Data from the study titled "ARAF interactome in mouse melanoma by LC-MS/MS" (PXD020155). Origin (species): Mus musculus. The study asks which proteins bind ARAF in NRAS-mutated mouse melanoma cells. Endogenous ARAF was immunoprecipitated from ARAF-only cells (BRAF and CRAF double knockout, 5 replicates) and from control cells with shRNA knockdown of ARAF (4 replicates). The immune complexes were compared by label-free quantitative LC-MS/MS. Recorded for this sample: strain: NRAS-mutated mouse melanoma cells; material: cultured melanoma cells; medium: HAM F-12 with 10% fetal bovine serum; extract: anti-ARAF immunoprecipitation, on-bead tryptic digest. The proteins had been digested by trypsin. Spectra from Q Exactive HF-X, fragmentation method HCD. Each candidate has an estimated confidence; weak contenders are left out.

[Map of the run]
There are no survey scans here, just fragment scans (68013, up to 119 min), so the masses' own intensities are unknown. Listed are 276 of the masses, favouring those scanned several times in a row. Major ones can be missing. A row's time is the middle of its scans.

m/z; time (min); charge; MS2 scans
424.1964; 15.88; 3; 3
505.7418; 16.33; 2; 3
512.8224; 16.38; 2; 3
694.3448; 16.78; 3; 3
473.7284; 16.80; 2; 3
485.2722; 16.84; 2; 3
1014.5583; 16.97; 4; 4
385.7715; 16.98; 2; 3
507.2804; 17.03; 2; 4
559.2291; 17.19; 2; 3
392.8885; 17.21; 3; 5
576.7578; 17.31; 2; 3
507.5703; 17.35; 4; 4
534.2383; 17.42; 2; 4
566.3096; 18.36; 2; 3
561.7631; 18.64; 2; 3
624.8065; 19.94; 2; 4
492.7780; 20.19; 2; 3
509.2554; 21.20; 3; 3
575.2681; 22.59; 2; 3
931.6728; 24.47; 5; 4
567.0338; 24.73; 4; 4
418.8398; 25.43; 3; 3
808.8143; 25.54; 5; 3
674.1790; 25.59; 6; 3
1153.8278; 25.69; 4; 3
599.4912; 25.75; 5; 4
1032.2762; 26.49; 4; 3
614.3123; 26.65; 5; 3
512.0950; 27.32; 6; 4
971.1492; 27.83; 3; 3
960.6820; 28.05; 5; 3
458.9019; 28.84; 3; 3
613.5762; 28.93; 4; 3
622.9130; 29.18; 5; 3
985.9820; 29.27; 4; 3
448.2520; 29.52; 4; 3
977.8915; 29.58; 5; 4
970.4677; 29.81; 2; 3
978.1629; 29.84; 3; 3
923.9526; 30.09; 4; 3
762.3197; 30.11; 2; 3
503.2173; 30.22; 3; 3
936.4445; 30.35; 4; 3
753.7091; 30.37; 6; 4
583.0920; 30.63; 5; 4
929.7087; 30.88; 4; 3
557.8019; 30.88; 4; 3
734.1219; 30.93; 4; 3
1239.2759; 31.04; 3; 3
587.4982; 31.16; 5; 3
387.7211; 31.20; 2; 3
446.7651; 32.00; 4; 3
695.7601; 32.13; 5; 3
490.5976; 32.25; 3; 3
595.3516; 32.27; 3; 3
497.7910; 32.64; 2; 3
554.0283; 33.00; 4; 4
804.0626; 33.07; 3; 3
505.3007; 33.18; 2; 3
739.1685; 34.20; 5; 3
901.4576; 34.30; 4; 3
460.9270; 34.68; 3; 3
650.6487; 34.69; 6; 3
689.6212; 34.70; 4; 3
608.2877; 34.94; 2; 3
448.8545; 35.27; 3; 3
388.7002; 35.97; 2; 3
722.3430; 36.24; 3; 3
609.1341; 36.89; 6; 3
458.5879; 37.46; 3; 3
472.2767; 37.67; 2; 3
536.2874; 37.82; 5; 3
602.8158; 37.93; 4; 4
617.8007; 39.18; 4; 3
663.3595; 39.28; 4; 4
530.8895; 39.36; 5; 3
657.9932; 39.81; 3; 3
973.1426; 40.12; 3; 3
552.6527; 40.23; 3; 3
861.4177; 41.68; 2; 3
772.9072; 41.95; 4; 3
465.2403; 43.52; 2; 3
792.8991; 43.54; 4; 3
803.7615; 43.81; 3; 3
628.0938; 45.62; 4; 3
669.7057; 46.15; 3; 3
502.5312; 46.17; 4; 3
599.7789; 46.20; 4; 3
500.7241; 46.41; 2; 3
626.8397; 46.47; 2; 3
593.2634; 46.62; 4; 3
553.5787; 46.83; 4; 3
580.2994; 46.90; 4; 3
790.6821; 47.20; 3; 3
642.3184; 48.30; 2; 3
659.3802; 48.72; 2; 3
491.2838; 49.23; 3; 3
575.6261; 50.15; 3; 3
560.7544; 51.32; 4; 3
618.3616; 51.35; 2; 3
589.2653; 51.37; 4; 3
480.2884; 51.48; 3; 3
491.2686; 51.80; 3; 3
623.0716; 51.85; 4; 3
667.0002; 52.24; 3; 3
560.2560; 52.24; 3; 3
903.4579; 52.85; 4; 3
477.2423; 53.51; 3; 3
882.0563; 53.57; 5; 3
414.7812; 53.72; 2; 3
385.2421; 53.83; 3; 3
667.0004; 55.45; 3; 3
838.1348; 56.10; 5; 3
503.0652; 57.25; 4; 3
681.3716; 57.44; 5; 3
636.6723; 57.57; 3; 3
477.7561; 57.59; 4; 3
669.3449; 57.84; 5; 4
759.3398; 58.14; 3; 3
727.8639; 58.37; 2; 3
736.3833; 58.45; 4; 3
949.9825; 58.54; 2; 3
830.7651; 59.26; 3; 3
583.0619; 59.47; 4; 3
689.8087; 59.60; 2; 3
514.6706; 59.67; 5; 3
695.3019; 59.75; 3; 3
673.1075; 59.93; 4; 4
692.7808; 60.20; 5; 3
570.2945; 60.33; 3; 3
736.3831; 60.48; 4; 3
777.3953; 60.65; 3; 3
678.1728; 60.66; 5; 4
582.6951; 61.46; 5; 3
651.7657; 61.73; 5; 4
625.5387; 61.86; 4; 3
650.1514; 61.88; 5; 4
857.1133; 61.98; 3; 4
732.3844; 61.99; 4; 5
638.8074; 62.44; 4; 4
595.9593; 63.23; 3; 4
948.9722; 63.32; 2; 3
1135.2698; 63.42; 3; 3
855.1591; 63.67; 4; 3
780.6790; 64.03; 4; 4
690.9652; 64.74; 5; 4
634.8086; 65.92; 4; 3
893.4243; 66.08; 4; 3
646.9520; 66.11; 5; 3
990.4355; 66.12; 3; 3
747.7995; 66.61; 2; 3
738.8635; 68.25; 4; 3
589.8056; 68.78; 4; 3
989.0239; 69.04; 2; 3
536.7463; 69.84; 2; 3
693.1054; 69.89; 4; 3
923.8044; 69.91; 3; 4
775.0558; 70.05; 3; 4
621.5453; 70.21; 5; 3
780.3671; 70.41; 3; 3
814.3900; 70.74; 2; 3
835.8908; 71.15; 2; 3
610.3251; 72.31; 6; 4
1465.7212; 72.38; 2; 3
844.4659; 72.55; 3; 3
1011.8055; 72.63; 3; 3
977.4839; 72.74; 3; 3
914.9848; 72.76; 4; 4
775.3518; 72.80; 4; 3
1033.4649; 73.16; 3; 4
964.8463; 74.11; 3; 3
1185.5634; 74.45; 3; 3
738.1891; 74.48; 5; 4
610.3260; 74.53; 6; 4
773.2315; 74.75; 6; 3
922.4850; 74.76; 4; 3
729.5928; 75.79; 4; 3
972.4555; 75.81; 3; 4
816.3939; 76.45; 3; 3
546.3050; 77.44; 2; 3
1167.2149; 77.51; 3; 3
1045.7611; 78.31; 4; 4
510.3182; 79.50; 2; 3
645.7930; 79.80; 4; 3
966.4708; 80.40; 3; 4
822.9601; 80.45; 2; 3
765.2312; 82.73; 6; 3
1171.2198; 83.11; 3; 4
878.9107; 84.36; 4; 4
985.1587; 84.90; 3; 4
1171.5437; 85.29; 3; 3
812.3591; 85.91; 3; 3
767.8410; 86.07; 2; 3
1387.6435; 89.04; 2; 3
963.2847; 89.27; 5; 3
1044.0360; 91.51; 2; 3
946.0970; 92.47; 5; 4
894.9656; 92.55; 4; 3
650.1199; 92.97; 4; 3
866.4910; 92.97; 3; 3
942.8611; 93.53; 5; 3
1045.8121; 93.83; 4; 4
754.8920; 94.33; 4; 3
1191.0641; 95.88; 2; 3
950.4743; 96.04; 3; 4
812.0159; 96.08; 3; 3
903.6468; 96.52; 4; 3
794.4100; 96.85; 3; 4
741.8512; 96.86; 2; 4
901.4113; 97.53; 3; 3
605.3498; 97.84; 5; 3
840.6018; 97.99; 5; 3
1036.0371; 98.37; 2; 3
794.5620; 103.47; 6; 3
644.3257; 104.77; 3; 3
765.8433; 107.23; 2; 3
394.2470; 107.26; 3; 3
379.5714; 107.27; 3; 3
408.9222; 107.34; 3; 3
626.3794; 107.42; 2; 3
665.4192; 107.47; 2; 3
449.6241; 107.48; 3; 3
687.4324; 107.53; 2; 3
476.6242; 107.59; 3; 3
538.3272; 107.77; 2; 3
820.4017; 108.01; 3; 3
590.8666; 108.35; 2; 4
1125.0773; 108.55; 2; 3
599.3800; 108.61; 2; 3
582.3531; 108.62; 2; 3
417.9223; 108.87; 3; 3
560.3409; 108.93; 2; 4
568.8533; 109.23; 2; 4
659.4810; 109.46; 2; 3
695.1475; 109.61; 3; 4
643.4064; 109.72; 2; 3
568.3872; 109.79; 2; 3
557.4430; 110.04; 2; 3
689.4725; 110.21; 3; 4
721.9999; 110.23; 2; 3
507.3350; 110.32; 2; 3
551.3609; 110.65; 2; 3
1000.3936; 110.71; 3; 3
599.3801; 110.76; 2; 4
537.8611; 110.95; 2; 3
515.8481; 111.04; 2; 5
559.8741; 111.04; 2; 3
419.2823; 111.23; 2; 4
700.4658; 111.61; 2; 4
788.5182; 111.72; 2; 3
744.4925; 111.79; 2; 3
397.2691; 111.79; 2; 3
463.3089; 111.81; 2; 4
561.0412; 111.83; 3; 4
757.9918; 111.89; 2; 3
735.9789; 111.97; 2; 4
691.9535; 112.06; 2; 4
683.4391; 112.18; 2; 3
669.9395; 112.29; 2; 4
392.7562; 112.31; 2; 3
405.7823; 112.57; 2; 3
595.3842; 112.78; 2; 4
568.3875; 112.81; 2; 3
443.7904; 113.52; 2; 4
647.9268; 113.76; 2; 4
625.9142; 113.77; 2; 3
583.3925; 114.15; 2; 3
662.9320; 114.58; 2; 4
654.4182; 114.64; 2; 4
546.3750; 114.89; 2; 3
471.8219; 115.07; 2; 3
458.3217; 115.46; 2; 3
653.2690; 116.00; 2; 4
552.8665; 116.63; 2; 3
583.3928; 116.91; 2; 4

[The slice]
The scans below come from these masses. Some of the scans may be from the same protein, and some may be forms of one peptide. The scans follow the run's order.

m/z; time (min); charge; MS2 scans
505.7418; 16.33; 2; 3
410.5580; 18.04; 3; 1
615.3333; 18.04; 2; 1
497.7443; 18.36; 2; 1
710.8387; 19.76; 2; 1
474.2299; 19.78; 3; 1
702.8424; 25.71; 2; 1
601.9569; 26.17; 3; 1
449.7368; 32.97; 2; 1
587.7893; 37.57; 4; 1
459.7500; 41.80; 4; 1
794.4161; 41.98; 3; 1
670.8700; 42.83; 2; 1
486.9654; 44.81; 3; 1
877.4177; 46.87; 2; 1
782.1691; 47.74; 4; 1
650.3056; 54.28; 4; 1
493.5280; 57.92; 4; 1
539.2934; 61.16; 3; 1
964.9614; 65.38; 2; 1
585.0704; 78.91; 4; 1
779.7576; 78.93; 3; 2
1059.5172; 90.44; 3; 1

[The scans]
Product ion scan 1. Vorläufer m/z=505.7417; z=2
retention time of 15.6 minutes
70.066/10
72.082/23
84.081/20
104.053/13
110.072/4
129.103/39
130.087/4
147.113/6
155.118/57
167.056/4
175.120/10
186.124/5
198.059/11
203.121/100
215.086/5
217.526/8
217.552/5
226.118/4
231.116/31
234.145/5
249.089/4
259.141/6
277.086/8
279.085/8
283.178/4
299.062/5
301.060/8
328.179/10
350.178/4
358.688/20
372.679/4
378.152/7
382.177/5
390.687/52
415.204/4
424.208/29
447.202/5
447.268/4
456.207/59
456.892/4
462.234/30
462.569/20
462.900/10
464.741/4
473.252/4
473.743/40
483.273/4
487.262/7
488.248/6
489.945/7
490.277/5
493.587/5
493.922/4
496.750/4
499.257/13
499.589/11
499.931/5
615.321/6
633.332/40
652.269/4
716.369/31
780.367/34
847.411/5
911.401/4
Candidate sequences:
1. VMM[Oxidation]EGGRSK	99%
Peaks accounted for: 72.082: imm V, 84.081: imm K-NH3, 104.053: imm M, 129.103: y1-H2O+, 130.087: y1-NH3+, 147.113: y1+, 203.121: a2+, 231.116: b2+, 234.145: y2+, 249.089: int M[Oxidation]E-CO, 277.086: int M[Oxidation]E, 279.085: int MM[Oxidation], 358.688: y7-CH4SO++, 378.152: b3+, 382.177: y7-NH3++, 390.687: y7++, 424.208: y8-CH4SO++, 447.202: y8-H2O++, 447.268: y4+, 456.207: y8++, 473.743: precursor-CH4SO++, 487.262: y5-NH3+, 615.321: y6-H2O+, 633.332: y6+, 716.369: y7-CH4SO+, 780.367: y7+, 847.411: y8-CH4SO+, 911.401: y8+

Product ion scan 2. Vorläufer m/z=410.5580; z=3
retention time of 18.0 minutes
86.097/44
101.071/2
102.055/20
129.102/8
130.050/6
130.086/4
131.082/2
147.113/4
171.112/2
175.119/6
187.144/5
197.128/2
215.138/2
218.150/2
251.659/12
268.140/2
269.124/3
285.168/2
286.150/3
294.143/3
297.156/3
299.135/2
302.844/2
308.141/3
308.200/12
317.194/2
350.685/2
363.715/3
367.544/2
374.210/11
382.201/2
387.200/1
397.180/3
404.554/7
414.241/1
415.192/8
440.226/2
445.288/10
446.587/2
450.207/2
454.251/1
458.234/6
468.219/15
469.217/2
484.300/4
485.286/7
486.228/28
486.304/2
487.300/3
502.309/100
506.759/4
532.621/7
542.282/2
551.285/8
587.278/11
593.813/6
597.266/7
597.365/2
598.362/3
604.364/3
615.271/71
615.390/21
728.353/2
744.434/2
Candidate sequences:
1. EREAELGARAK	99%
Peaks accounted for: 86.097: imm L/I, 102.055: a1+, 129.102: y1-H2O+, 130.086: y1-NH3+, 147.113: y1+, 171.112: int LG, 218.150: y2+, 251.659: y5++, 268.140: b2-H2O+, 269.124: b2-NH3+, 285.168: int GAR, 286.150: b2+, 299.135: b5-H2O++, 308.141: b5++, 308.200: y6++, 363.715: y7-H2O++, 367.544: y10+++, 387.200: a3+, 397.180: b3-H2O+, 404.554: precursor-H2O+++, 415.192: b3+, 445.288: y4+, 458.234: a4+, 468.219: b4-H2O+, 485.286: y5-NH3+, 486.228: b4+, 502.309: y5+, 506.759: b9++, 542.282: b10++, 587.278: a5+, 597.266: b5-H2O+, 598.362: y6-NH3+, 615.271: b5+, 615.390: y6+, 728.353: b6+, 744.434: y7+

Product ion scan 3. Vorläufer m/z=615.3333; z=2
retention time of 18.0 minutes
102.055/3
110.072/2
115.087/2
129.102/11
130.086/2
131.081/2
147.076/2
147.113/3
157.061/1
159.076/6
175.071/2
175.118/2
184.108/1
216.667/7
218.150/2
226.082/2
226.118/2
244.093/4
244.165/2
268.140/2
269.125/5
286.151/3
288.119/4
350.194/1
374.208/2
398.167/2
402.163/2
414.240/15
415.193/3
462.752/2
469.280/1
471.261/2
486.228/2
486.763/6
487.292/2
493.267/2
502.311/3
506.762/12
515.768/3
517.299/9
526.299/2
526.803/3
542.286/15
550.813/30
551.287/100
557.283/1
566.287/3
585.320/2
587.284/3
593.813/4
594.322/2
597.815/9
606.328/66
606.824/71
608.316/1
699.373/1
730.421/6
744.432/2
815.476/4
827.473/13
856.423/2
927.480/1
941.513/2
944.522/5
The same neutral mass as scan 2, in a different charge state and at about the same time. Shared peaks include scan 2's b3+, b4+, b9++, b10++, y1+, y2+, y5+ and y7+.
Candidate sequences:
1. EREAELGARAK	99%
Peaks accounted for: 102.055: a1+, 129.102: y1-H2O+, 130.086: y1-NH3+, 147.113: y1+, 218.150: y2+, 268.140: b2-H2O+, 269.125: b2-NH3+, 286.151: b2+, 398.167: b3-NH3+, 415.193: b3+, 486.228: b4+, 502.311: y5+, 506.762: b9++, 542.286: b10++, 550.813: y10++, 606.328: precursor-H2O++, 606.824: precursor-NH3++, 744.432: y7+, 815.476: y8+, 856.423: b8+, 927.480: y9-NH3+, 944.522: y9+
Likely co-fragmented peptide: SAENPPSGSVRK (2+), giving 159.076: b2+, 288.119: b3+, 402.163: b4+, 730.421: y7+, 827.473: y8+, 941.513: y9+

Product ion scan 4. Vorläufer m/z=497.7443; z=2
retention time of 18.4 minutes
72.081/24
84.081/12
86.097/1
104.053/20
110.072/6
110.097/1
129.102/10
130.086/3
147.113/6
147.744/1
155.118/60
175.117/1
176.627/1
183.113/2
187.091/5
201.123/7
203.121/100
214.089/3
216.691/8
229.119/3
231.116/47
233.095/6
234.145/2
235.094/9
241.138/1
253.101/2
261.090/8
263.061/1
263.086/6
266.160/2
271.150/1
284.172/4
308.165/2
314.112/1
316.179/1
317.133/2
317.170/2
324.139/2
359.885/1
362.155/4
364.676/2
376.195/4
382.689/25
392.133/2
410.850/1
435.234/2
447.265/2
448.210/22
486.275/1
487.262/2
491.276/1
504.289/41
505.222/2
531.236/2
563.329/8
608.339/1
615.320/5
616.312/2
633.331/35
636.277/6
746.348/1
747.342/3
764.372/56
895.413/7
Relative to scan 1, this peptide measures about 15.99 Da lighter. The peaks in common include that scan's b2+, y1+, y2+, y4+ and y6+. Moved by the same mass, divided by the ion's charge: scan 1's b3+ to 362.155, y7+ to 764.372, y7++ to 382.689, y8+ to 895.413, y8++ to 448.210.
Candidate sequences:
1. VMMEGGRSK	99%
Peaks accounted for: 72.081: imm V, 84.081: imm K-NH3, 104.053: imm M, 129.102: y1-H2O+, 130.086: y1-NH3+, 147.113: y1+, 203.121: a2+, 231.116: b2+, 233.095: int ME-CO, 234.145: y2+, 235.094: int MM-CO, 261.090: int ME, 263.086: int MM, 271.150: int GGR, 308.165: y6-H2O++, 317.170: y6++, 362.155: b3+, 382.689: y7++, 392.133: int MME, 447.265: y4+, 448.210: y8++, 486.275: y5-H2O+, 487.262: y5-NH3+, 504.289: y5+, 615.320: y6-H2O+, 633.331: y6+, 747.342: y7-NH3+, 764.372: y7+, 895.413: y8+

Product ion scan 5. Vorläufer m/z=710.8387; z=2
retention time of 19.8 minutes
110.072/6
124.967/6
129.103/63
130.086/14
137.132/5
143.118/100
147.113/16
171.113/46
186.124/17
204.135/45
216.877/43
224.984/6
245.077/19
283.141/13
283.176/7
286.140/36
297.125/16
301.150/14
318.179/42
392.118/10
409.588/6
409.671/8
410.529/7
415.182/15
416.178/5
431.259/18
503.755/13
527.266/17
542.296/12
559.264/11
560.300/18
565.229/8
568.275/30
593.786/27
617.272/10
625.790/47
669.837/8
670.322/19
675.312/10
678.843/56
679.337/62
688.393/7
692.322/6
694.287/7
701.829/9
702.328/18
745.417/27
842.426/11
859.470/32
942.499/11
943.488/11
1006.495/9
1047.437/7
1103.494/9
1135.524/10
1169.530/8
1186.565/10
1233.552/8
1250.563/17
Candidate sequences:
1. AVDEM[Oxidation]NGKELNGK	99%
Peaks accounted for: 129.103: y1-H2O+, 130.086: y1-NH3+, 143.118: a2+, 147.113: y1+, 171.113: b2+, 186.124: y2-H2O+, 204.135: y2+, 245.077: int DE, 286.140: b3+, 301.150: y3-NH3+, 318.179: y3+, 415.182: b4+, 431.259: y4+, 503.755: y9++, 542.296: y5-H2O+, 559.264: y10-H2O++, 560.300: y5+, 568.275: y10++, 593.786: y11-CH4SO++, 617.272: y11-NH3++, 625.790: y11++, 675.312: y12++, 678.843: precursor-CH4SO++, 688.393: y6+, 701.829: precursor-H2O++, 702.328: precursor-NH3++, 745.417: y7+, 842.426: y8-NH3+, 859.470: y8+, 942.499: y9-CH4SO+, 1006.495: y9+, 1103.494: b10+, 1135.524: y10+, 1186.565: y11-CH4SO+, 1233.552: y11-NH3+, 1250.563: y11+

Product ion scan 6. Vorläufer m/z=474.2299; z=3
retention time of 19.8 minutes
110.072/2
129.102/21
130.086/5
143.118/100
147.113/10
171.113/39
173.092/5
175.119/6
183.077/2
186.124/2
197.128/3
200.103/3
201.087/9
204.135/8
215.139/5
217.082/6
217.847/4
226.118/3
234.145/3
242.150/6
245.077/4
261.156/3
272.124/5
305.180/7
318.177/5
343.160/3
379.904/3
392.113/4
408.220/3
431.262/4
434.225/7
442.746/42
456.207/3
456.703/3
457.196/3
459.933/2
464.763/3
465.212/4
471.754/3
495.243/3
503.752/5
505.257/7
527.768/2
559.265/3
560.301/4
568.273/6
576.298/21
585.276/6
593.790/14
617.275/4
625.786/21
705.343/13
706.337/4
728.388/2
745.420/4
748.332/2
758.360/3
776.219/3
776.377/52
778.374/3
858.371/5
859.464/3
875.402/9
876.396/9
Same neutral mass as scan 5, in a different charge state and at about the same time. Shared peaks include that scan's y3+, y4+, y5+, y7+, y8+, y9++, y10++ and y11++.
Candidate sequences:
1. AVDEM[Oxidation]NGKELNGK	99%
Peaks accounted for: 129.102: y1-H2O+, 130.086: y1-NH3+, 143.118: a2+, 147.113: y1+, 171.113: b2+, 186.124: y2-H2O+, 204.135: y2+, 217.082: int DE-CO, 245.077: int DE, 318.177: y3+, 392.113: int DEM[Oxidation], 431.262: y4+, 471.754: y9-CH4SO++, 495.243: y9-NH3++, 503.752: y9++, 559.265: y10-H2O++, 560.301: y5+, 568.273: y10++, 593.790: y11-CH4SO++, 617.275: y11-NH3++, 625.786: y11++, 728.388: y7-NH3+, 745.420: y7+, 859.464: y8+
Likely co-fragmented peptide: AVAEAAEASK (2+), giving 234.145: y2+, 242.150: b3+, 305.180: y3+, 434.225: y4+, 576.298: y6+, 705.343: y7+, 776.377: y8+

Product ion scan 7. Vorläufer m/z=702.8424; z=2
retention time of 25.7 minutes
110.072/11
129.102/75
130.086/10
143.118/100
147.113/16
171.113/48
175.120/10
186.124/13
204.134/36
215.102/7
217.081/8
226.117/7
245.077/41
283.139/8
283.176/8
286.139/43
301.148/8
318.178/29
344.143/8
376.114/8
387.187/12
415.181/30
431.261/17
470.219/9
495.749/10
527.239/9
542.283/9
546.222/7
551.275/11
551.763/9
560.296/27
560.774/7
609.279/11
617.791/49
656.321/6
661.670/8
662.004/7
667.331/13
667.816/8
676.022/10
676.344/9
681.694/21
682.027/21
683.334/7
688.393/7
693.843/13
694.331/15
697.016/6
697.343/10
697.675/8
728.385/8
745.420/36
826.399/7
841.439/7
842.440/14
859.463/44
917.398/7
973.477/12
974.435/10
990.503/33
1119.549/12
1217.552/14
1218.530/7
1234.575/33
Compared with scan 5, this peptide measures about 15.99 Da lighter. Recurring here: scan 5's b4+, y1+, y2+, y3+, y4+, y6+, y7+ and y8+. Shifted by that mass, divided by the ion's charge: that scan's y9+ to 990.503, y10+ to 1119.549, y11+ to 1234.575, y11++ to 617.791, y12++ to 667.331.
Candidate sequences:
1. AVDEMNGKELNGK	99%
Peaks accounted for: 129.102: y1-H2O+, 130.086: y1-NH3+, 143.118: a2+, 147.113: y1+, 171.113: b2+, 186.124: y2-H2O+, 204.134: y2+, 215.102: int VD, 217.081: int DE-CO, 245.077: int DE, 286.139: b3+, 301.148: y3-NH3+, 318.178: y3+, 344.143: int VDE, 376.114: int DEM, 387.187: a4+, 415.181: b4+, 431.261: y4+, 546.222: b5+, 551.275: y10-H2O++, 551.763: y10-NH3++, 609.279: y11-NH3++, 617.791: y11++, 667.331: y12++, 688.393: y6+, 693.843: precursor-H2O++, 694.331: precursor-NH3++, 745.420: y7+, 842.440: y8-NH3+, 859.463: y8+, 973.477: y9-NH3+, 990.503: y9+, 1119.549: y10+, 1217.552: y11-NH3+, 1234.575: y11+

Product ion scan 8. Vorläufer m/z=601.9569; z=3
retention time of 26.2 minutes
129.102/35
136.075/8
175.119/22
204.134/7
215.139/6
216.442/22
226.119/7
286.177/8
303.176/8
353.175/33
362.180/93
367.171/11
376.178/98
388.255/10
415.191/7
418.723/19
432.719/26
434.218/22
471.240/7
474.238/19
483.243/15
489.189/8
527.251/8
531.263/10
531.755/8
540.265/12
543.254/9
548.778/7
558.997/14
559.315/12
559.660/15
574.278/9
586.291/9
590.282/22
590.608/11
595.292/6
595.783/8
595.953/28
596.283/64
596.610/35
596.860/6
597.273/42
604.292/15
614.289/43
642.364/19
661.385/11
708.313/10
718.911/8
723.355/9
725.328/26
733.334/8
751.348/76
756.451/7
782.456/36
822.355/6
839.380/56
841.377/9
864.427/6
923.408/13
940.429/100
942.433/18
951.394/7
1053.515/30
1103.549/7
Candidate sequences:
1. EERQAHLTNQYMQR	99%
Peaks accounted for: 136.075: imm Y, 175.119: y1+, 215.139: int LT, 303.176: y2+, 367.171: b6-H2O++, 376.178: b6++, 415.191: b3+, 432.719: b7++, 434.218: y3+, 474.238: b8-H2O++, 483.243: b8++, 527.251: y8++, 531.263: b9-H2O++, 531.755: b9-NH3++, 540.265: b9++, 543.254: b4+, 586.291: a5+, 595.292: b10-H2O++, 595.783: y9++, 595.953: precursor-H2O+++, 596.283: precursor-NH3+++, 597.273: y4+, 604.292: b10++, 614.289: b5+, 708.313: y5-NH3+, 723.355: a6+, 725.328: y5+, 733.334: b6-H2O+, 751.348: b6+, 822.355: y6-NH3+, 839.380: y6+, 864.427: b7+, 923.408: y7-NH3+, 940.429: y7+, 1053.515: y8+

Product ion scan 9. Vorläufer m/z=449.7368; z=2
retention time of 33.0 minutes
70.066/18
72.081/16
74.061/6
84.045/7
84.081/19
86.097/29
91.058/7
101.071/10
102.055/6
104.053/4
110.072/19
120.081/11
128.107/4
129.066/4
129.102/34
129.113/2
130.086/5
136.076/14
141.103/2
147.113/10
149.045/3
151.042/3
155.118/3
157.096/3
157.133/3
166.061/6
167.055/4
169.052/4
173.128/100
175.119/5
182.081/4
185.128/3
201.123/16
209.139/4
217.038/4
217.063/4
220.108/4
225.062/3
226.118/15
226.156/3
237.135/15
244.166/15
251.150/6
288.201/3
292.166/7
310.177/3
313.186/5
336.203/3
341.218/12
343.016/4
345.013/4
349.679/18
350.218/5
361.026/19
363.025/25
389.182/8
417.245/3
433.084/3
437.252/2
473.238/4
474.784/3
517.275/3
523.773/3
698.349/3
Candidate sequences:
1. TVPQYKY	30%
2. something unlisted	70%
Peaks accounted for: 70.066: imm P, 72.081: imm V, 74.061: a1+, 84.045: imm Q-NH3, 84.081: imm K-NH3, 101.071: imm Q, 136.076: imm Y, 173.128: a2+, 182.081: y1+, 201.123: b2+, 292.166: y2-H2O+, 310.177: y2+, 349.679: y5++, 389.182: int PQY, 473.238: y3+, 517.275: int PQYK, 698.349: y5+

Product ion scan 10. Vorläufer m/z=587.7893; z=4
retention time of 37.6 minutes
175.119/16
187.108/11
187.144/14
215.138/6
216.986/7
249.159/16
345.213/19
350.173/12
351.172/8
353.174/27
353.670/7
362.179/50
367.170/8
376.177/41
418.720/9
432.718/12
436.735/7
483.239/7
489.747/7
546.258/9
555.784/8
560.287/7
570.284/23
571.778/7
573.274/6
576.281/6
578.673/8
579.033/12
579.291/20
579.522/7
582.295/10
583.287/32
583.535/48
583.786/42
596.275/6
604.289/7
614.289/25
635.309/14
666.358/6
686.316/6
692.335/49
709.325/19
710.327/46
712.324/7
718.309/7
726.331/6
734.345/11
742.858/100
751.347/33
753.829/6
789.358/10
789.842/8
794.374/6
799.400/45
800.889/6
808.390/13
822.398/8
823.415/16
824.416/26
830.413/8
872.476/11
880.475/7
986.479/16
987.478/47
Relative to scan 8, this peptide measures about 544.28 Da heavier. Shared peaks include scan 8's b5+, b6+, b6++, b7++, b8++, b10++ and y1+. Shifted by that mass, divided by the ion's charge: scan 8's y8++ to 799.400 (y13++ here).
Candidate sequences:
1. EERQAHLTNQYMQRMASVR	90%
Peaks accounted for: 175.119: y1+, 187.108: int SV, 187.144: int LT-CO, 215.138: int LT, 367.170: b6-H2O++, 376.177: b6++, 432.718: b7++, 483.239: b8++, 489.747: y8++, 583.287: precursor-H2O++++, 583.535: precursor-NH3++++, 583.786: precursor-NH3++++ isotope, 596.275: b5-H2O+, 604.289: b10++, 614.289: b5+, 635.309: y10++, 692.335: y11++, 734.345: y12-NH3++, 742.858: y12++, 751.347: b6+, 799.400: y13++

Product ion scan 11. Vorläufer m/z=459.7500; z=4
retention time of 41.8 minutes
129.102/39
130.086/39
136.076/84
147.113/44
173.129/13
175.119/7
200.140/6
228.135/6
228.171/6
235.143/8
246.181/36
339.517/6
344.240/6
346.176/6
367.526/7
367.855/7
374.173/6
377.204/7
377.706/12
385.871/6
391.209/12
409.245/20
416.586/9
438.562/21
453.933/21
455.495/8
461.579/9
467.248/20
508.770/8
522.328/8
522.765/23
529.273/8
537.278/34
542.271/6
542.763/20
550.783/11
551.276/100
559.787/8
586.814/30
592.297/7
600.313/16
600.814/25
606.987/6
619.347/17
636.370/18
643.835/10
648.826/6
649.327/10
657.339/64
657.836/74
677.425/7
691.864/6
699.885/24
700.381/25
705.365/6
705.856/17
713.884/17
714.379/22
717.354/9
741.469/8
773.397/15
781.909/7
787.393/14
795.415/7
Candidate sequences:
1. [Gln->pyro-Glu]-QDRITRYQGVNLYVK	99%
Peaks accounted for: 129.102: y1-H2O+, 130.086: y1-NH3+, 136.076: imm Y, 147.113: y1+, 200.140: int NL-CO, 228.135: int NL, 228.171: y2-H2O+, 246.181: y2+, 367.855: b9+++, 377.204: b6++, 409.245: y3+, 455.495: precursor-NH3++++, 522.328: y4+, 522.765: b8++, 542.271: b9-H2O++, 542.763: b9-NH3++, 551.276: b9++, 592.297: b10-NH3++, 600.814: b10++, 619.347: y5-NH3+, 636.370: y5+, 648.826: b11-H2O++, 657.836: b11++, 705.365: b12-H2O++, 705.856: b12-NH3++, 714.379: b12++, 787.393: b13-NH3++

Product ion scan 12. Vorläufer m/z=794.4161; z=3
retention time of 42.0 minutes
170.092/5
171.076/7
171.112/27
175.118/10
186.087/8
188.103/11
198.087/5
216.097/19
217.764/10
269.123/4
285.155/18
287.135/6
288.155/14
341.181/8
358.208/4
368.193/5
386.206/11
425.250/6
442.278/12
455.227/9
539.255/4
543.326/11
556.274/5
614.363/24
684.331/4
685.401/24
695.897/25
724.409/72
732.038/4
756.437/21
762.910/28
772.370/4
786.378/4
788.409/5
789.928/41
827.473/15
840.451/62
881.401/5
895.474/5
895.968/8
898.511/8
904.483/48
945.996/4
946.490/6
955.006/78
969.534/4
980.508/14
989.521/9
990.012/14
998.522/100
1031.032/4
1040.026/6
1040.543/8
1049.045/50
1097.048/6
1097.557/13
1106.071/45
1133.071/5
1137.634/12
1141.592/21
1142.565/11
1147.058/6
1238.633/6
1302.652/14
Candidate sequences:
1. VANTSTQTMGPRPAAAAAAATPAVR	99%
Peaks accounted for: 171.112: b2+, 175.118: y1+, 186.087: int AN, 188.103: int NT-CO, 198.087: int NT-H2O, 216.097: int NT, 269.123: int ANT-H2O, 285.155: b3+, 287.135: int ANT, 341.181: int AATP, 358.208: a4+, 368.193: b4-H2O+, 386.206: b4+, 425.250: y4-NH3+, 442.278: y4+, 455.227: b5-H2O+, 543.326: y5+, 556.274: b6-H2O+, 614.363: y6+, 684.331: b7-H2O+, 685.401: y7+, 695.897: y15++, 724.409: y16++, 756.437: y8+, 788.409: precursor-H2O+++, 789.928: y17++, 827.473: y9+, 840.451: y18++, 895.474: y19-H2O++, 895.968: y19-NH3++, 898.511: y10+, 904.483: y19++, 945.996: y20-H2O++, 946.490: y20-NH3++, 955.006: y20++, 969.534: y11+, 989.521: y21-H2O++, 990.012: y21-NH3++, 998.522: y21++, 1040.543: y22-NH3++, 1049.045: y22++, 1097.048: y23-H2O++, 1097.557: y23-NH3++, 1106.071: y23++, 1133.071: y24-NH3++, 1137.634: y13+, 1141.592: y24++

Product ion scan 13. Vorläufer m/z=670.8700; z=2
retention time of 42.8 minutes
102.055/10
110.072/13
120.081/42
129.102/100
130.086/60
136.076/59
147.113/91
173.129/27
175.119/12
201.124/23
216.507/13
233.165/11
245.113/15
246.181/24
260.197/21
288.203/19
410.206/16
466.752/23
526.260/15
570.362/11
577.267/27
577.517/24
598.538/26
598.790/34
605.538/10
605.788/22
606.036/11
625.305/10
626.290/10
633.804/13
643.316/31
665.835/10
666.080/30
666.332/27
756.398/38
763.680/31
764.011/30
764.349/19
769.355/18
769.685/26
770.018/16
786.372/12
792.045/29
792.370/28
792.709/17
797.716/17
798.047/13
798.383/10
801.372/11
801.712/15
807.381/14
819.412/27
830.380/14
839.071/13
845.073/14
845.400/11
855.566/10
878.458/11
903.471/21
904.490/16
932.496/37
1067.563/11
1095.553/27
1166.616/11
Relative to scan 11, this peptide measures about 495.25 Da lighter. Recurring here: scan 11's y1+ and y2+. Moved by the same mass, divided by the ion's charge: scan 11's b11++ to 410.206 (b7++ here), b12++ to 466.752 (b8++ here).
Candidate sequences:
1. TRYQGVNLYVK	60%
2. something unlisted	40%
Peaks accounted for: 129.102: y1-H2O+, 130.086: y1-NH3+, 136.076: imm Y, 147.113: y1+, 246.181: y2+, 410.206: b7++, 466.752: b8++, 819.412: b7+, 932.496: b8+, 1067.563: a9+, 1095.553: b9+

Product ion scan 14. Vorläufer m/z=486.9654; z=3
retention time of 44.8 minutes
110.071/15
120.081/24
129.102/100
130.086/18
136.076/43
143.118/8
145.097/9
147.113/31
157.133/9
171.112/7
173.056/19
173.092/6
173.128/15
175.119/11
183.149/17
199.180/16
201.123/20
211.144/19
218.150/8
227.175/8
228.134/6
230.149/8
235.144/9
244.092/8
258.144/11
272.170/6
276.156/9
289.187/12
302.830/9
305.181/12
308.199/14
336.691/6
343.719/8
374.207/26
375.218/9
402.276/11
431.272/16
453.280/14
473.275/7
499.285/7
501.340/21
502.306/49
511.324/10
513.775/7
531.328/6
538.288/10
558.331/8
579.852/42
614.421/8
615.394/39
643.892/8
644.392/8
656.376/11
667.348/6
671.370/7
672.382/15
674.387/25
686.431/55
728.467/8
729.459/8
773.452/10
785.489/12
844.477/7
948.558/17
Candidate sequences:
1. ATKPLYVALAQRK	99%
Peaks accounted for: 129.102: y1-H2O+, 130.086: y1-NH3+, 136.076: imm Y, 143.118: int VA-CO, 145.097: a2+, 147.113: y1+, 171.112: int VA, 173.092: b2+, 183.149: int PL-CO, 211.144: int PL, 230.149: int TK, 308.199: y5++, 343.719: y6++, 374.207: int PLY, 431.272: y3+, 473.275: int PLYV, 502.306: y4+, 511.324: b5+, 531.328: y9++, 579.852: y10++, 615.394: y5+, 643.892: y11++, 644.392: y11++ isotope, 656.376: b6-H2O+, 674.387: b6+, 686.431: y6+, 773.452: b7+, 785.489: y7+, 844.477: b8+, 948.558: y8+

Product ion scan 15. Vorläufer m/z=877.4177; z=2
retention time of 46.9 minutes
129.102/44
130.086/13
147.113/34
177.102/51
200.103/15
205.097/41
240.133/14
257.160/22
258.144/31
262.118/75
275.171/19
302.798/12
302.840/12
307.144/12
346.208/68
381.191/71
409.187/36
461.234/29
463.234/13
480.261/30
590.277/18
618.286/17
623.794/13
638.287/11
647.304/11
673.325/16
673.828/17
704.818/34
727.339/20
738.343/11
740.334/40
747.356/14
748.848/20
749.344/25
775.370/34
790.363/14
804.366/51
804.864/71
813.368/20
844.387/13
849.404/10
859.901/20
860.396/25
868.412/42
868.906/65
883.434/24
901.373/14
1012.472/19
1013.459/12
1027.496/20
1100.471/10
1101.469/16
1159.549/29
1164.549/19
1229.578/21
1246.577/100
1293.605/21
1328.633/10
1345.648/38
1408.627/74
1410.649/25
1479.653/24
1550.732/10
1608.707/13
Candidate sequences:
1. GFGFVSFERHEDAQK	99%
Peaks accounted for: 129.102: y1-H2O+, 130.086: y1-NH3+, 147.113: y1+, 177.102: a2+, 200.103: int AQ, 205.097: b2+, 257.160: y2-H2O+, 258.144: y2-NH3+, 262.118: b3+, 275.171: y2+, 346.208: y3+, 381.191: a4+, 409.187: b4+, 461.234: y4+, 590.277: y5+, 623.794: y10++, 647.304: b11++, 673.325: y11++, 673.828: y11++ isotope, 704.818: b12++, 727.339: y6+, 738.343: y12-NH3++, 740.334: b13++, 775.370: y13++, 804.366: b14++, 804.864: b14++ isotope, 868.412: precursor-H2O++, 868.906: precursor-NH3++, 883.434: y7+, 1012.472: y8+, 1027.496: b9+, 1159.549: y9+, 1164.549: b10+, 1246.577: y10+, 1293.605: b11+, 1328.633: y11-NH3+, 1345.648: y11+, 1408.627: b12+, 1479.653: b13+

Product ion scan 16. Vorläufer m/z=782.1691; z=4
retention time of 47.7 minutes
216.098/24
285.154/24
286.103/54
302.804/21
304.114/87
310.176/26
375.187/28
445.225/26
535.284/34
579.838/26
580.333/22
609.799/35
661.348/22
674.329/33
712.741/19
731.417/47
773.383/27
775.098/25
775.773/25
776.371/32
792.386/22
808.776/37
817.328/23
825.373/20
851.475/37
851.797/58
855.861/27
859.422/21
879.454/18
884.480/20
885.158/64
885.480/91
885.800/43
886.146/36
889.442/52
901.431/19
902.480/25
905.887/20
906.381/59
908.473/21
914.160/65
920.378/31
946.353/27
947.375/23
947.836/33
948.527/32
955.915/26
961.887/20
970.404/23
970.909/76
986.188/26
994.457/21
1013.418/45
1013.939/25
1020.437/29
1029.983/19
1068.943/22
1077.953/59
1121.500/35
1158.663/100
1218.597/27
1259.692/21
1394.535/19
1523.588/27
Candidate sequences:
1. VANTSTQTMGPR[Dimethyl]PAAAAAAATPAVRTVPQYK	30%
2. something unlisted	70%
Peaks accounted for: 285.154: b3+, 310.176: y2+, 535.284: y4+, 579.838: y10++, 731.417: y22+++, 775.098: y23+++, 808.776: y24+++, 851.475: y25+++, 885.158: y26+++, 889.442: b19-H2O++, 914.160: y27+++, 947.836: y28+++, 1158.663: y10+, 1259.692: y11+

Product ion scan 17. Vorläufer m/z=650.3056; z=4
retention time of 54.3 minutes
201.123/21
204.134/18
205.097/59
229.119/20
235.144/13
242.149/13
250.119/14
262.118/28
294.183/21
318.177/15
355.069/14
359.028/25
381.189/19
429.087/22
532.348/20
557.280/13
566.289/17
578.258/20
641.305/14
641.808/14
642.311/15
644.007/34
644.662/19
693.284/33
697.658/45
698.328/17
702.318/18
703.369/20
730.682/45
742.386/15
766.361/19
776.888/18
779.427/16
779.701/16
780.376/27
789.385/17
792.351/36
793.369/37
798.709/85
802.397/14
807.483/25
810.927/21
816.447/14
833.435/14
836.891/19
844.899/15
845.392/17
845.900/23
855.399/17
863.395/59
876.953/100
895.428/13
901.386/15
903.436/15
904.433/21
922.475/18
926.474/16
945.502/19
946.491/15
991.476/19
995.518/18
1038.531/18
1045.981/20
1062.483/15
Relative to scan 15, the neutral mass is about 844.37 Da heavier. Shared peaks include scan 15's b2+ and b3+. Moved by the same mass, divided by the ion's charge: that scan's y1+ to 991.476 (y9+ here), y10++ to 1045.981 (y18++ here).
Candidate sequences:
1. GFGFVSFERHEDAQKAVDEMNGK	99%
Peaks accounted for: 204.134: y2+, 205.097: b2+, 262.118: b3+, 318.177: y3+, 578.258: y5+, 693.284: y6+, 697.658: y18+++, 730.682: y19+++, 779.701: y20+++, 792.351: y7+, 798.709: y21+++, 845.392: y8-H2O+, 855.399: y15-H2O++, 863.395: y8+, 895.428: b16-NH3++, 991.476: y9+, 1045.981: y18++

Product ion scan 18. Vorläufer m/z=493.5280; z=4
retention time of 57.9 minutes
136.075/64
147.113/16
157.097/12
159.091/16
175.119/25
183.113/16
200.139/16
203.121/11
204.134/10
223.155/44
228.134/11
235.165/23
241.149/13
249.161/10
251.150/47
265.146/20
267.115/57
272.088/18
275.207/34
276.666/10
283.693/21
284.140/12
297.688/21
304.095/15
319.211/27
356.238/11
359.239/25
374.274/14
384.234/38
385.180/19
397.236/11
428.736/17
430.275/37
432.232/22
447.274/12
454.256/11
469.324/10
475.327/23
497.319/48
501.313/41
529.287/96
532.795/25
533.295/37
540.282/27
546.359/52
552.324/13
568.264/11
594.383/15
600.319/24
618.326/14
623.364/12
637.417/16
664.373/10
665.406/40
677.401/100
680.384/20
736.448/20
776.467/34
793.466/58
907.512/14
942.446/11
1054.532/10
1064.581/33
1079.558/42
Candidate sequences:
1. LNRLPAAGVGDMVMATVKK	99%
Peaks accounted for: 147.113: y1+, 157.097: int GV, 200.139: a2+, 228.134: b2+, 249.161: b4++, 275.207: y2+, 297.688: b5++, 304.095: int GDM, 356.238: a3+, 374.274: y3+, 384.234: b3+, 397.236: b8++, 454.256: y8++, 469.324: a4+, 475.327: y4+, 497.319: b4+, 532.795: b11++, 540.282: y10++, 546.359: y5+, 618.326: y12++, 637.417: a6+, 665.406: b6+, 677.401: y6+, 736.448: b7+, 776.467: y7+, 793.466: b8+, 907.512: y8+, 1064.581: b11+, 1079.558: y10+
Likely co-fragmented peptide: HIPVAWENKDIYAAAIR (4+), giving 175.119: y1+, 251.150: b2+, 359.239: y3+, 430.275: y4+, 447.274: b4+, 501.313: y5+, 664.373: y6+

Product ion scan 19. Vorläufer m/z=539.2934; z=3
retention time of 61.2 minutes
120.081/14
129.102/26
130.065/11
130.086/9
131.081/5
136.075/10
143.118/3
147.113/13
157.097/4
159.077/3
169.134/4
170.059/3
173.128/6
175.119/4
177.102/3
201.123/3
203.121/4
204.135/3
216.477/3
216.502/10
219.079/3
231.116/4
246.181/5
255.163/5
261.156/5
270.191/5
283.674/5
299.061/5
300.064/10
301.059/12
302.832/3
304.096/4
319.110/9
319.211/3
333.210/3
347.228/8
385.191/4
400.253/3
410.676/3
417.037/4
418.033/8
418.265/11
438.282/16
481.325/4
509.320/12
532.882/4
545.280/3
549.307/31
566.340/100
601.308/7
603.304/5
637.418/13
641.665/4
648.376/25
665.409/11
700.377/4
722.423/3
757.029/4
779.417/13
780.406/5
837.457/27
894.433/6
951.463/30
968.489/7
Candidate sequences:
1. RLPAAGVGDMVMATVK	99%
Peaks accounted for: 129.102: y1-H2O+, 130.086: y1-NH3+, 147.113: y1+, 157.097: int GV, 175.119: b3-H2O++, 201.123: y4-NH3++, 203.121: int MV-CO, 231.116: int MV, 246.181: y2+, 255.163: b5++, 270.191: b2+, 283.674: b6++, 304.096: int GDM, 333.210: b7++, 347.228: y3+, 400.253: y4-H2O+, 418.265: y4+, 438.282: b4+, 481.325: a5+, 509.320: b5+, 545.280: y11-H2O++, 549.307: y5+, 566.340: b6+, 637.418: a7+, 648.376: y6+, 665.409: b7+, 722.423: b8+, 779.417: y7+, 837.457: b9+, 894.433: y8+, 951.463: y9+, 968.489: b10+

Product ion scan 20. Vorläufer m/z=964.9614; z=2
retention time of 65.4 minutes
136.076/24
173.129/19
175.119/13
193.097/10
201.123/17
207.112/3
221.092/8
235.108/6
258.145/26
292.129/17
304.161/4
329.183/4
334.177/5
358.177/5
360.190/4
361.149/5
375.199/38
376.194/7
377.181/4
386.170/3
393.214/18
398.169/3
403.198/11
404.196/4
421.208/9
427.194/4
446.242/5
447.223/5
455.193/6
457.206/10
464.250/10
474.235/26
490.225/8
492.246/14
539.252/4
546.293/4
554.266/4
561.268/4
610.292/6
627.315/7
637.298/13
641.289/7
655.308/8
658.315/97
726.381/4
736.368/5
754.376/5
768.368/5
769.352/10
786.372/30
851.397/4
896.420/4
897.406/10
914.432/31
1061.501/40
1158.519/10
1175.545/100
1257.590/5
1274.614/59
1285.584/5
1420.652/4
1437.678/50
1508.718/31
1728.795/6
Candidate sequences:
1. SLGYAYVNFQQPADAER	99%
Peaks accounted for: 136.076: imm Y, 173.129: a2+, 175.119: y1+, 193.097: int GY-CO, 201.123: b2+, 207.112: int YA-CO, 221.092: int GY, 235.108: int YA, 258.145: b3+, 292.129: int GYA, 304.161: y2+, 334.177: int LGY, 375.199: y3+, 377.181: int YVN, 393.214: a4+, 398.169: int YAY, 403.198: b4-H2O+, 404.196: int FQQ, 421.208: b4+, 455.193: int GYAY, 464.250: a5+, 474.235: b5-H2O+, 490.225: y4+, 492.246: b5+, 561.268: y5+, 627.315: a6+, 637.298: b6-H2O+, 641.289: y6-NH3+, 655.308: b6+, 658.315: y6+, 726.381: a7+, 736.368: b7-H2O+, 754.376: b7+, 768.368: y7-H2O+, 769.352: y7-NH3+, 786.372: y7+, 851.397: b8-NH3+, 896.420: y8-H2O+, 897.406: y8-NH3+, 914.432: y8+, 1061.501: y9+, 1158.519: y10-NH3+, 1175.545: y10+, 1257.590: y11-NH3+, 1274.614: y11+, 1420.652: y12-NH3+, 1437.678: y12+, 1508.718: y13+, 1728.795: y15+

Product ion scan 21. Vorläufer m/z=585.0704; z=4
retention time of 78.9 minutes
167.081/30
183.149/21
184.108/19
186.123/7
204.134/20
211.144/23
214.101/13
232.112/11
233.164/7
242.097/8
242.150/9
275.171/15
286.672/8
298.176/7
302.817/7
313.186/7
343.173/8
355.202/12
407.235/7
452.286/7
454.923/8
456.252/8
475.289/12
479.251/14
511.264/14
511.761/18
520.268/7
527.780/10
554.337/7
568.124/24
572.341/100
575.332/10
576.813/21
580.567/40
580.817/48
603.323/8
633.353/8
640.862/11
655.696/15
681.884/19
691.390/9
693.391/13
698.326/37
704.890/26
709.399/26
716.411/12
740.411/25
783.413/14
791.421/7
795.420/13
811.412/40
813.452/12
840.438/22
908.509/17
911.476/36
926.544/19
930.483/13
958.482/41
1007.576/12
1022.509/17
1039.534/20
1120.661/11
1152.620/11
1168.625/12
Candidate sequences:
1. QMLGERLFPLIQAMHPSLAGK	99%
Peaks accounted for: 183.149: int PL-CO, 186.123: y2-H2O+, 204.134: y2+, 211.144: int PL, 232.112: a2+, 242.097: b2-H2O+, 242.150: int IQ, 275.171: y3+, 286.672: y6++, 298.176: int PSL, 313.186: int IQA, 343.173: int GER, 355.202: y7++, 452.286: int PLIQ, 454.923: y13+++, 475.289: y5+, 479.251: b8-H2O++, 511.264: y10-H2O++, 511.761: y10-NH3++, 520.268: y10++, 527.780: b9-H2O++, 572.341: y6+, 576.813: y11++, 580.567: precursor-H2O++++, 580.817: precursor-NH3++++, 633.353: y12++, 640.862: b11-H2O++, 655.696: y18+++, 681.884: y13++, 691.390: y7-H2O+, 693.391: y19+++, 698.326: b6-NH3+, 704.890: b12-H2O++, 709.399: y7+, 740.411: b13-H2O++, 811.412: b7-NH3+, 840.438: y8+, 911.476: y9+, 958.482: b8-NH3+, 1022.509: y10-NH3+, 1039.534: y10+, 1152.620: y11+, 1168.625: b10-NH3+

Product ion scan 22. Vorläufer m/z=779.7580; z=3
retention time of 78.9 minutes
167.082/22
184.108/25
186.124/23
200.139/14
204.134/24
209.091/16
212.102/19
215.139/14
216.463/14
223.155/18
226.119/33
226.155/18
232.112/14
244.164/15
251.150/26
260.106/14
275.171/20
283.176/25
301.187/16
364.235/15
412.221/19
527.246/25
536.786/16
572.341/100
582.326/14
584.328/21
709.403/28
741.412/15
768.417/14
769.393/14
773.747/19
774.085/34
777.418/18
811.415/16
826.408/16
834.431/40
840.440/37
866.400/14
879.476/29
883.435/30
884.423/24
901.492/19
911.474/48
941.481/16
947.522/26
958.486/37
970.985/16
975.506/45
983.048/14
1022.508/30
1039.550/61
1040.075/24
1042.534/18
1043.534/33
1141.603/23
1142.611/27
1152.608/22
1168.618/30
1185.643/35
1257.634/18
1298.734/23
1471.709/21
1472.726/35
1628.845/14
The same neutral mass as scan 21, at another charge and at about the same time. Shared peaks include that scan's y2+, y3+, y6+, y7+, y8+, y9+, y10+ and y11+.
Candidate sequences:
1. QMLGERLFPLIQAMHPSLAGK	99%
Peaks accounted for: 186.124: y2-H2O+, 204.134: y2+, 232.112: a2+, 260.106: b2+, 275.171: y3+, 536.786: b9++, 572.341: y6+, 584.328: b10-H2O++, 709.403: y7+, 773.747: precursor-H2O+++, 774.085: precursor-NH3+++, 811.415: b7-NH3+, 840.440: y8+, 911.474: y9+, 958.486: b8-NH3+, 975.506: b8+, 983.048: y18++, 1022.508: y10-NH3+, 1039.550: y10+, 1152.608: y11+, 1168.618: b10-NH3+, 1185.643: b10+, 1298.734: b11+, 1628.845: b14+
Likely co-fragmented peptide: AYLRDFIYVSQDPKDQLLLGPTYATPK (4+), giving 244.164: y2+, 777.418: y7+, 834.431: y8+, 879.476: b7+, 947.522: y9+, 1042.534: b8+, 1141.603: b9+

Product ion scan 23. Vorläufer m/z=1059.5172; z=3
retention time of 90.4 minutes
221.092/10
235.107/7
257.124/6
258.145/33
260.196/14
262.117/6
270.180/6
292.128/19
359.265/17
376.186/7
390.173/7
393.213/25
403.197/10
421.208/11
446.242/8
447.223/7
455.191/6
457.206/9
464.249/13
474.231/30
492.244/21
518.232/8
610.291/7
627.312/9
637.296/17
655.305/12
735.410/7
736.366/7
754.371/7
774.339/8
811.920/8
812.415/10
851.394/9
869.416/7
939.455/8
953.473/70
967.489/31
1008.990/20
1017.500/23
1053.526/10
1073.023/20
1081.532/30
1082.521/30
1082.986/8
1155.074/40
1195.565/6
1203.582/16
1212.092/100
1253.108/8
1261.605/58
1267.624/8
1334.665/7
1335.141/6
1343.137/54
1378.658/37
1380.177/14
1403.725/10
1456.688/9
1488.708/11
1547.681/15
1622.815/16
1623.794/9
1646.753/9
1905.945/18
Compared with scan 20, this peptide measures about 1247.62 Da heavier. Recurring here: that scan's b3+, b4+, b5+, b6+ and b7+. Moved by the same mass: that scan's y3+ to 1622.815 (y14+ here), y6+ to 1905.945 (y17+ here).
Candidate sequences:
1. SLGYAYVNFQQPADAERALDTMNFDVIK	99%
Peaks accounted for: 221.092: int GY, 235.107: int YA, 257.124: int QQ, 258.145: b3+, 260.196: y2+, 262.117: int NF, 292.128: int GYA, 359.265: y3+, 390.173: int NFQ, 393.213: a4+, 403.197: b4-H2O+, 421.208: b4+, 455.191: int GYAY, 464.249: a5+, 474.231: b5-H2O+, 492.244: b5+, 518.232: int NFQQ, 627.312: a6+, 637.296: b6-H2O+, 655.305: b6+, 735.410: y6+, 736.366: b7-H2O+, 754.371: b7+, 811.920: y14++, 812.415: y14++ isotope, 851.394: b8-NH3+, 869.416: y15++, 953.473: y17++, 967.489: y8+, 1008.990: y18-NH3++, 1017.500: y18++, 1053.526: precursor-H2O+++, 1073.023: y19-NH3++, 1081.532: y19++, 1082.521: y9+, 1155.074: y20++, 1203.582: y21-NH3++, 1212.092: y21++, 1253.108: y22-NH3++, 1261.605: y22++, 1334.665: y23-NH3++, 1343.137: y23++, 1378.658: y24++, 1488.708: y26++, 1622.815: y14+, 1905.945: y17+

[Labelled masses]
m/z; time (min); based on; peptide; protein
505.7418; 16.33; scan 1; VMM[Oxidation]EGGRSK; Pabpc1
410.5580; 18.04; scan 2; EREAELGARAK; Pabpc1
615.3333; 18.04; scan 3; EREAELGARAK; Pabpc1
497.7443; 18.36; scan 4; VMMEGGRSK; Pabpc1
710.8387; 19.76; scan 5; AVDEM[Oxidation]NGKELNGK; Pabpc1
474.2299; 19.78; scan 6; AVDEM[Oxidation]NGKELNGK; Pabpc1
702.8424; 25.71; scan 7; AVDEMNGKELNGK; Pabpc1
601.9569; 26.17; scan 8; EERQAHLTNQYMQR; Pabpc1
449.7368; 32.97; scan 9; TVPQYKY (only a guess); Pabpc1, if the peptide is right
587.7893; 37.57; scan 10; EERQAHLTNQYMQRMASVR; Pabpc1
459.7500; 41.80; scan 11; [Gln->pyro-Glu]-QDRITRYQGVNLYVK; Pabpc1
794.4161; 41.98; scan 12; VANTSTQTMGPRPAAAAAAATPAVR; Pabpc1
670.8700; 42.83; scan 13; TRYQGVNLYVK (uncertain); Pabpc1, if the peptide is right
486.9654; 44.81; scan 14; ATKPLYVALAQRK; Pabpc1
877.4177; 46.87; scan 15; GFGFVSFERHEDAQK; Pabpc1
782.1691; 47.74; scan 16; VANTSTQTMGPR[Dimethyl]PAAAAAAATPAVRTVPQYK (only a guess); Pabpc1, if the peptide is right
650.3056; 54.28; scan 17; GFGFVSFERHEDAQKAVDEMNGK; Pabpc1
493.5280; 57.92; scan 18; LNRLPAAGVGDMVMATVKK; Rpl23
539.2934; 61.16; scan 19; RLPAAGVGDMVMATVK; Rpl23
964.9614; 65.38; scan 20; SLGYAYVNFQQPADAER; Pabpc1
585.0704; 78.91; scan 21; QMLGERLFPLIQAMHPSLAGK; Pabpc1
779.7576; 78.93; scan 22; QMLGERLFPLIQAMHPSLAGK; Pabpc1
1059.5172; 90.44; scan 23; SLGYAYVNFQQPADAERALDTMNFDVIK; Pabpc1

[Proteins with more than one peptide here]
- Scans 1, 2, 3, 4, 5, 6, 7, 8, 10, 11, 12, 14, 15, 17, 20, 21, 22 and 23: 13 peptides of Polyadenylate-binding protein 1 (Pabpc1, P29341). These scans cover residues 51-78, 178-188, 232-259, 285-299, 325-333, 359-390, 482-506 and 560-580 of its 636 residues. Scans 9, 13 and 16 may belong here too.
- Scans 18 and 19: 2 peptides of Large ribosomal subunit protein uL14 (Rpl23, P62830). These scans cover residues 49-67 of its 140 residues.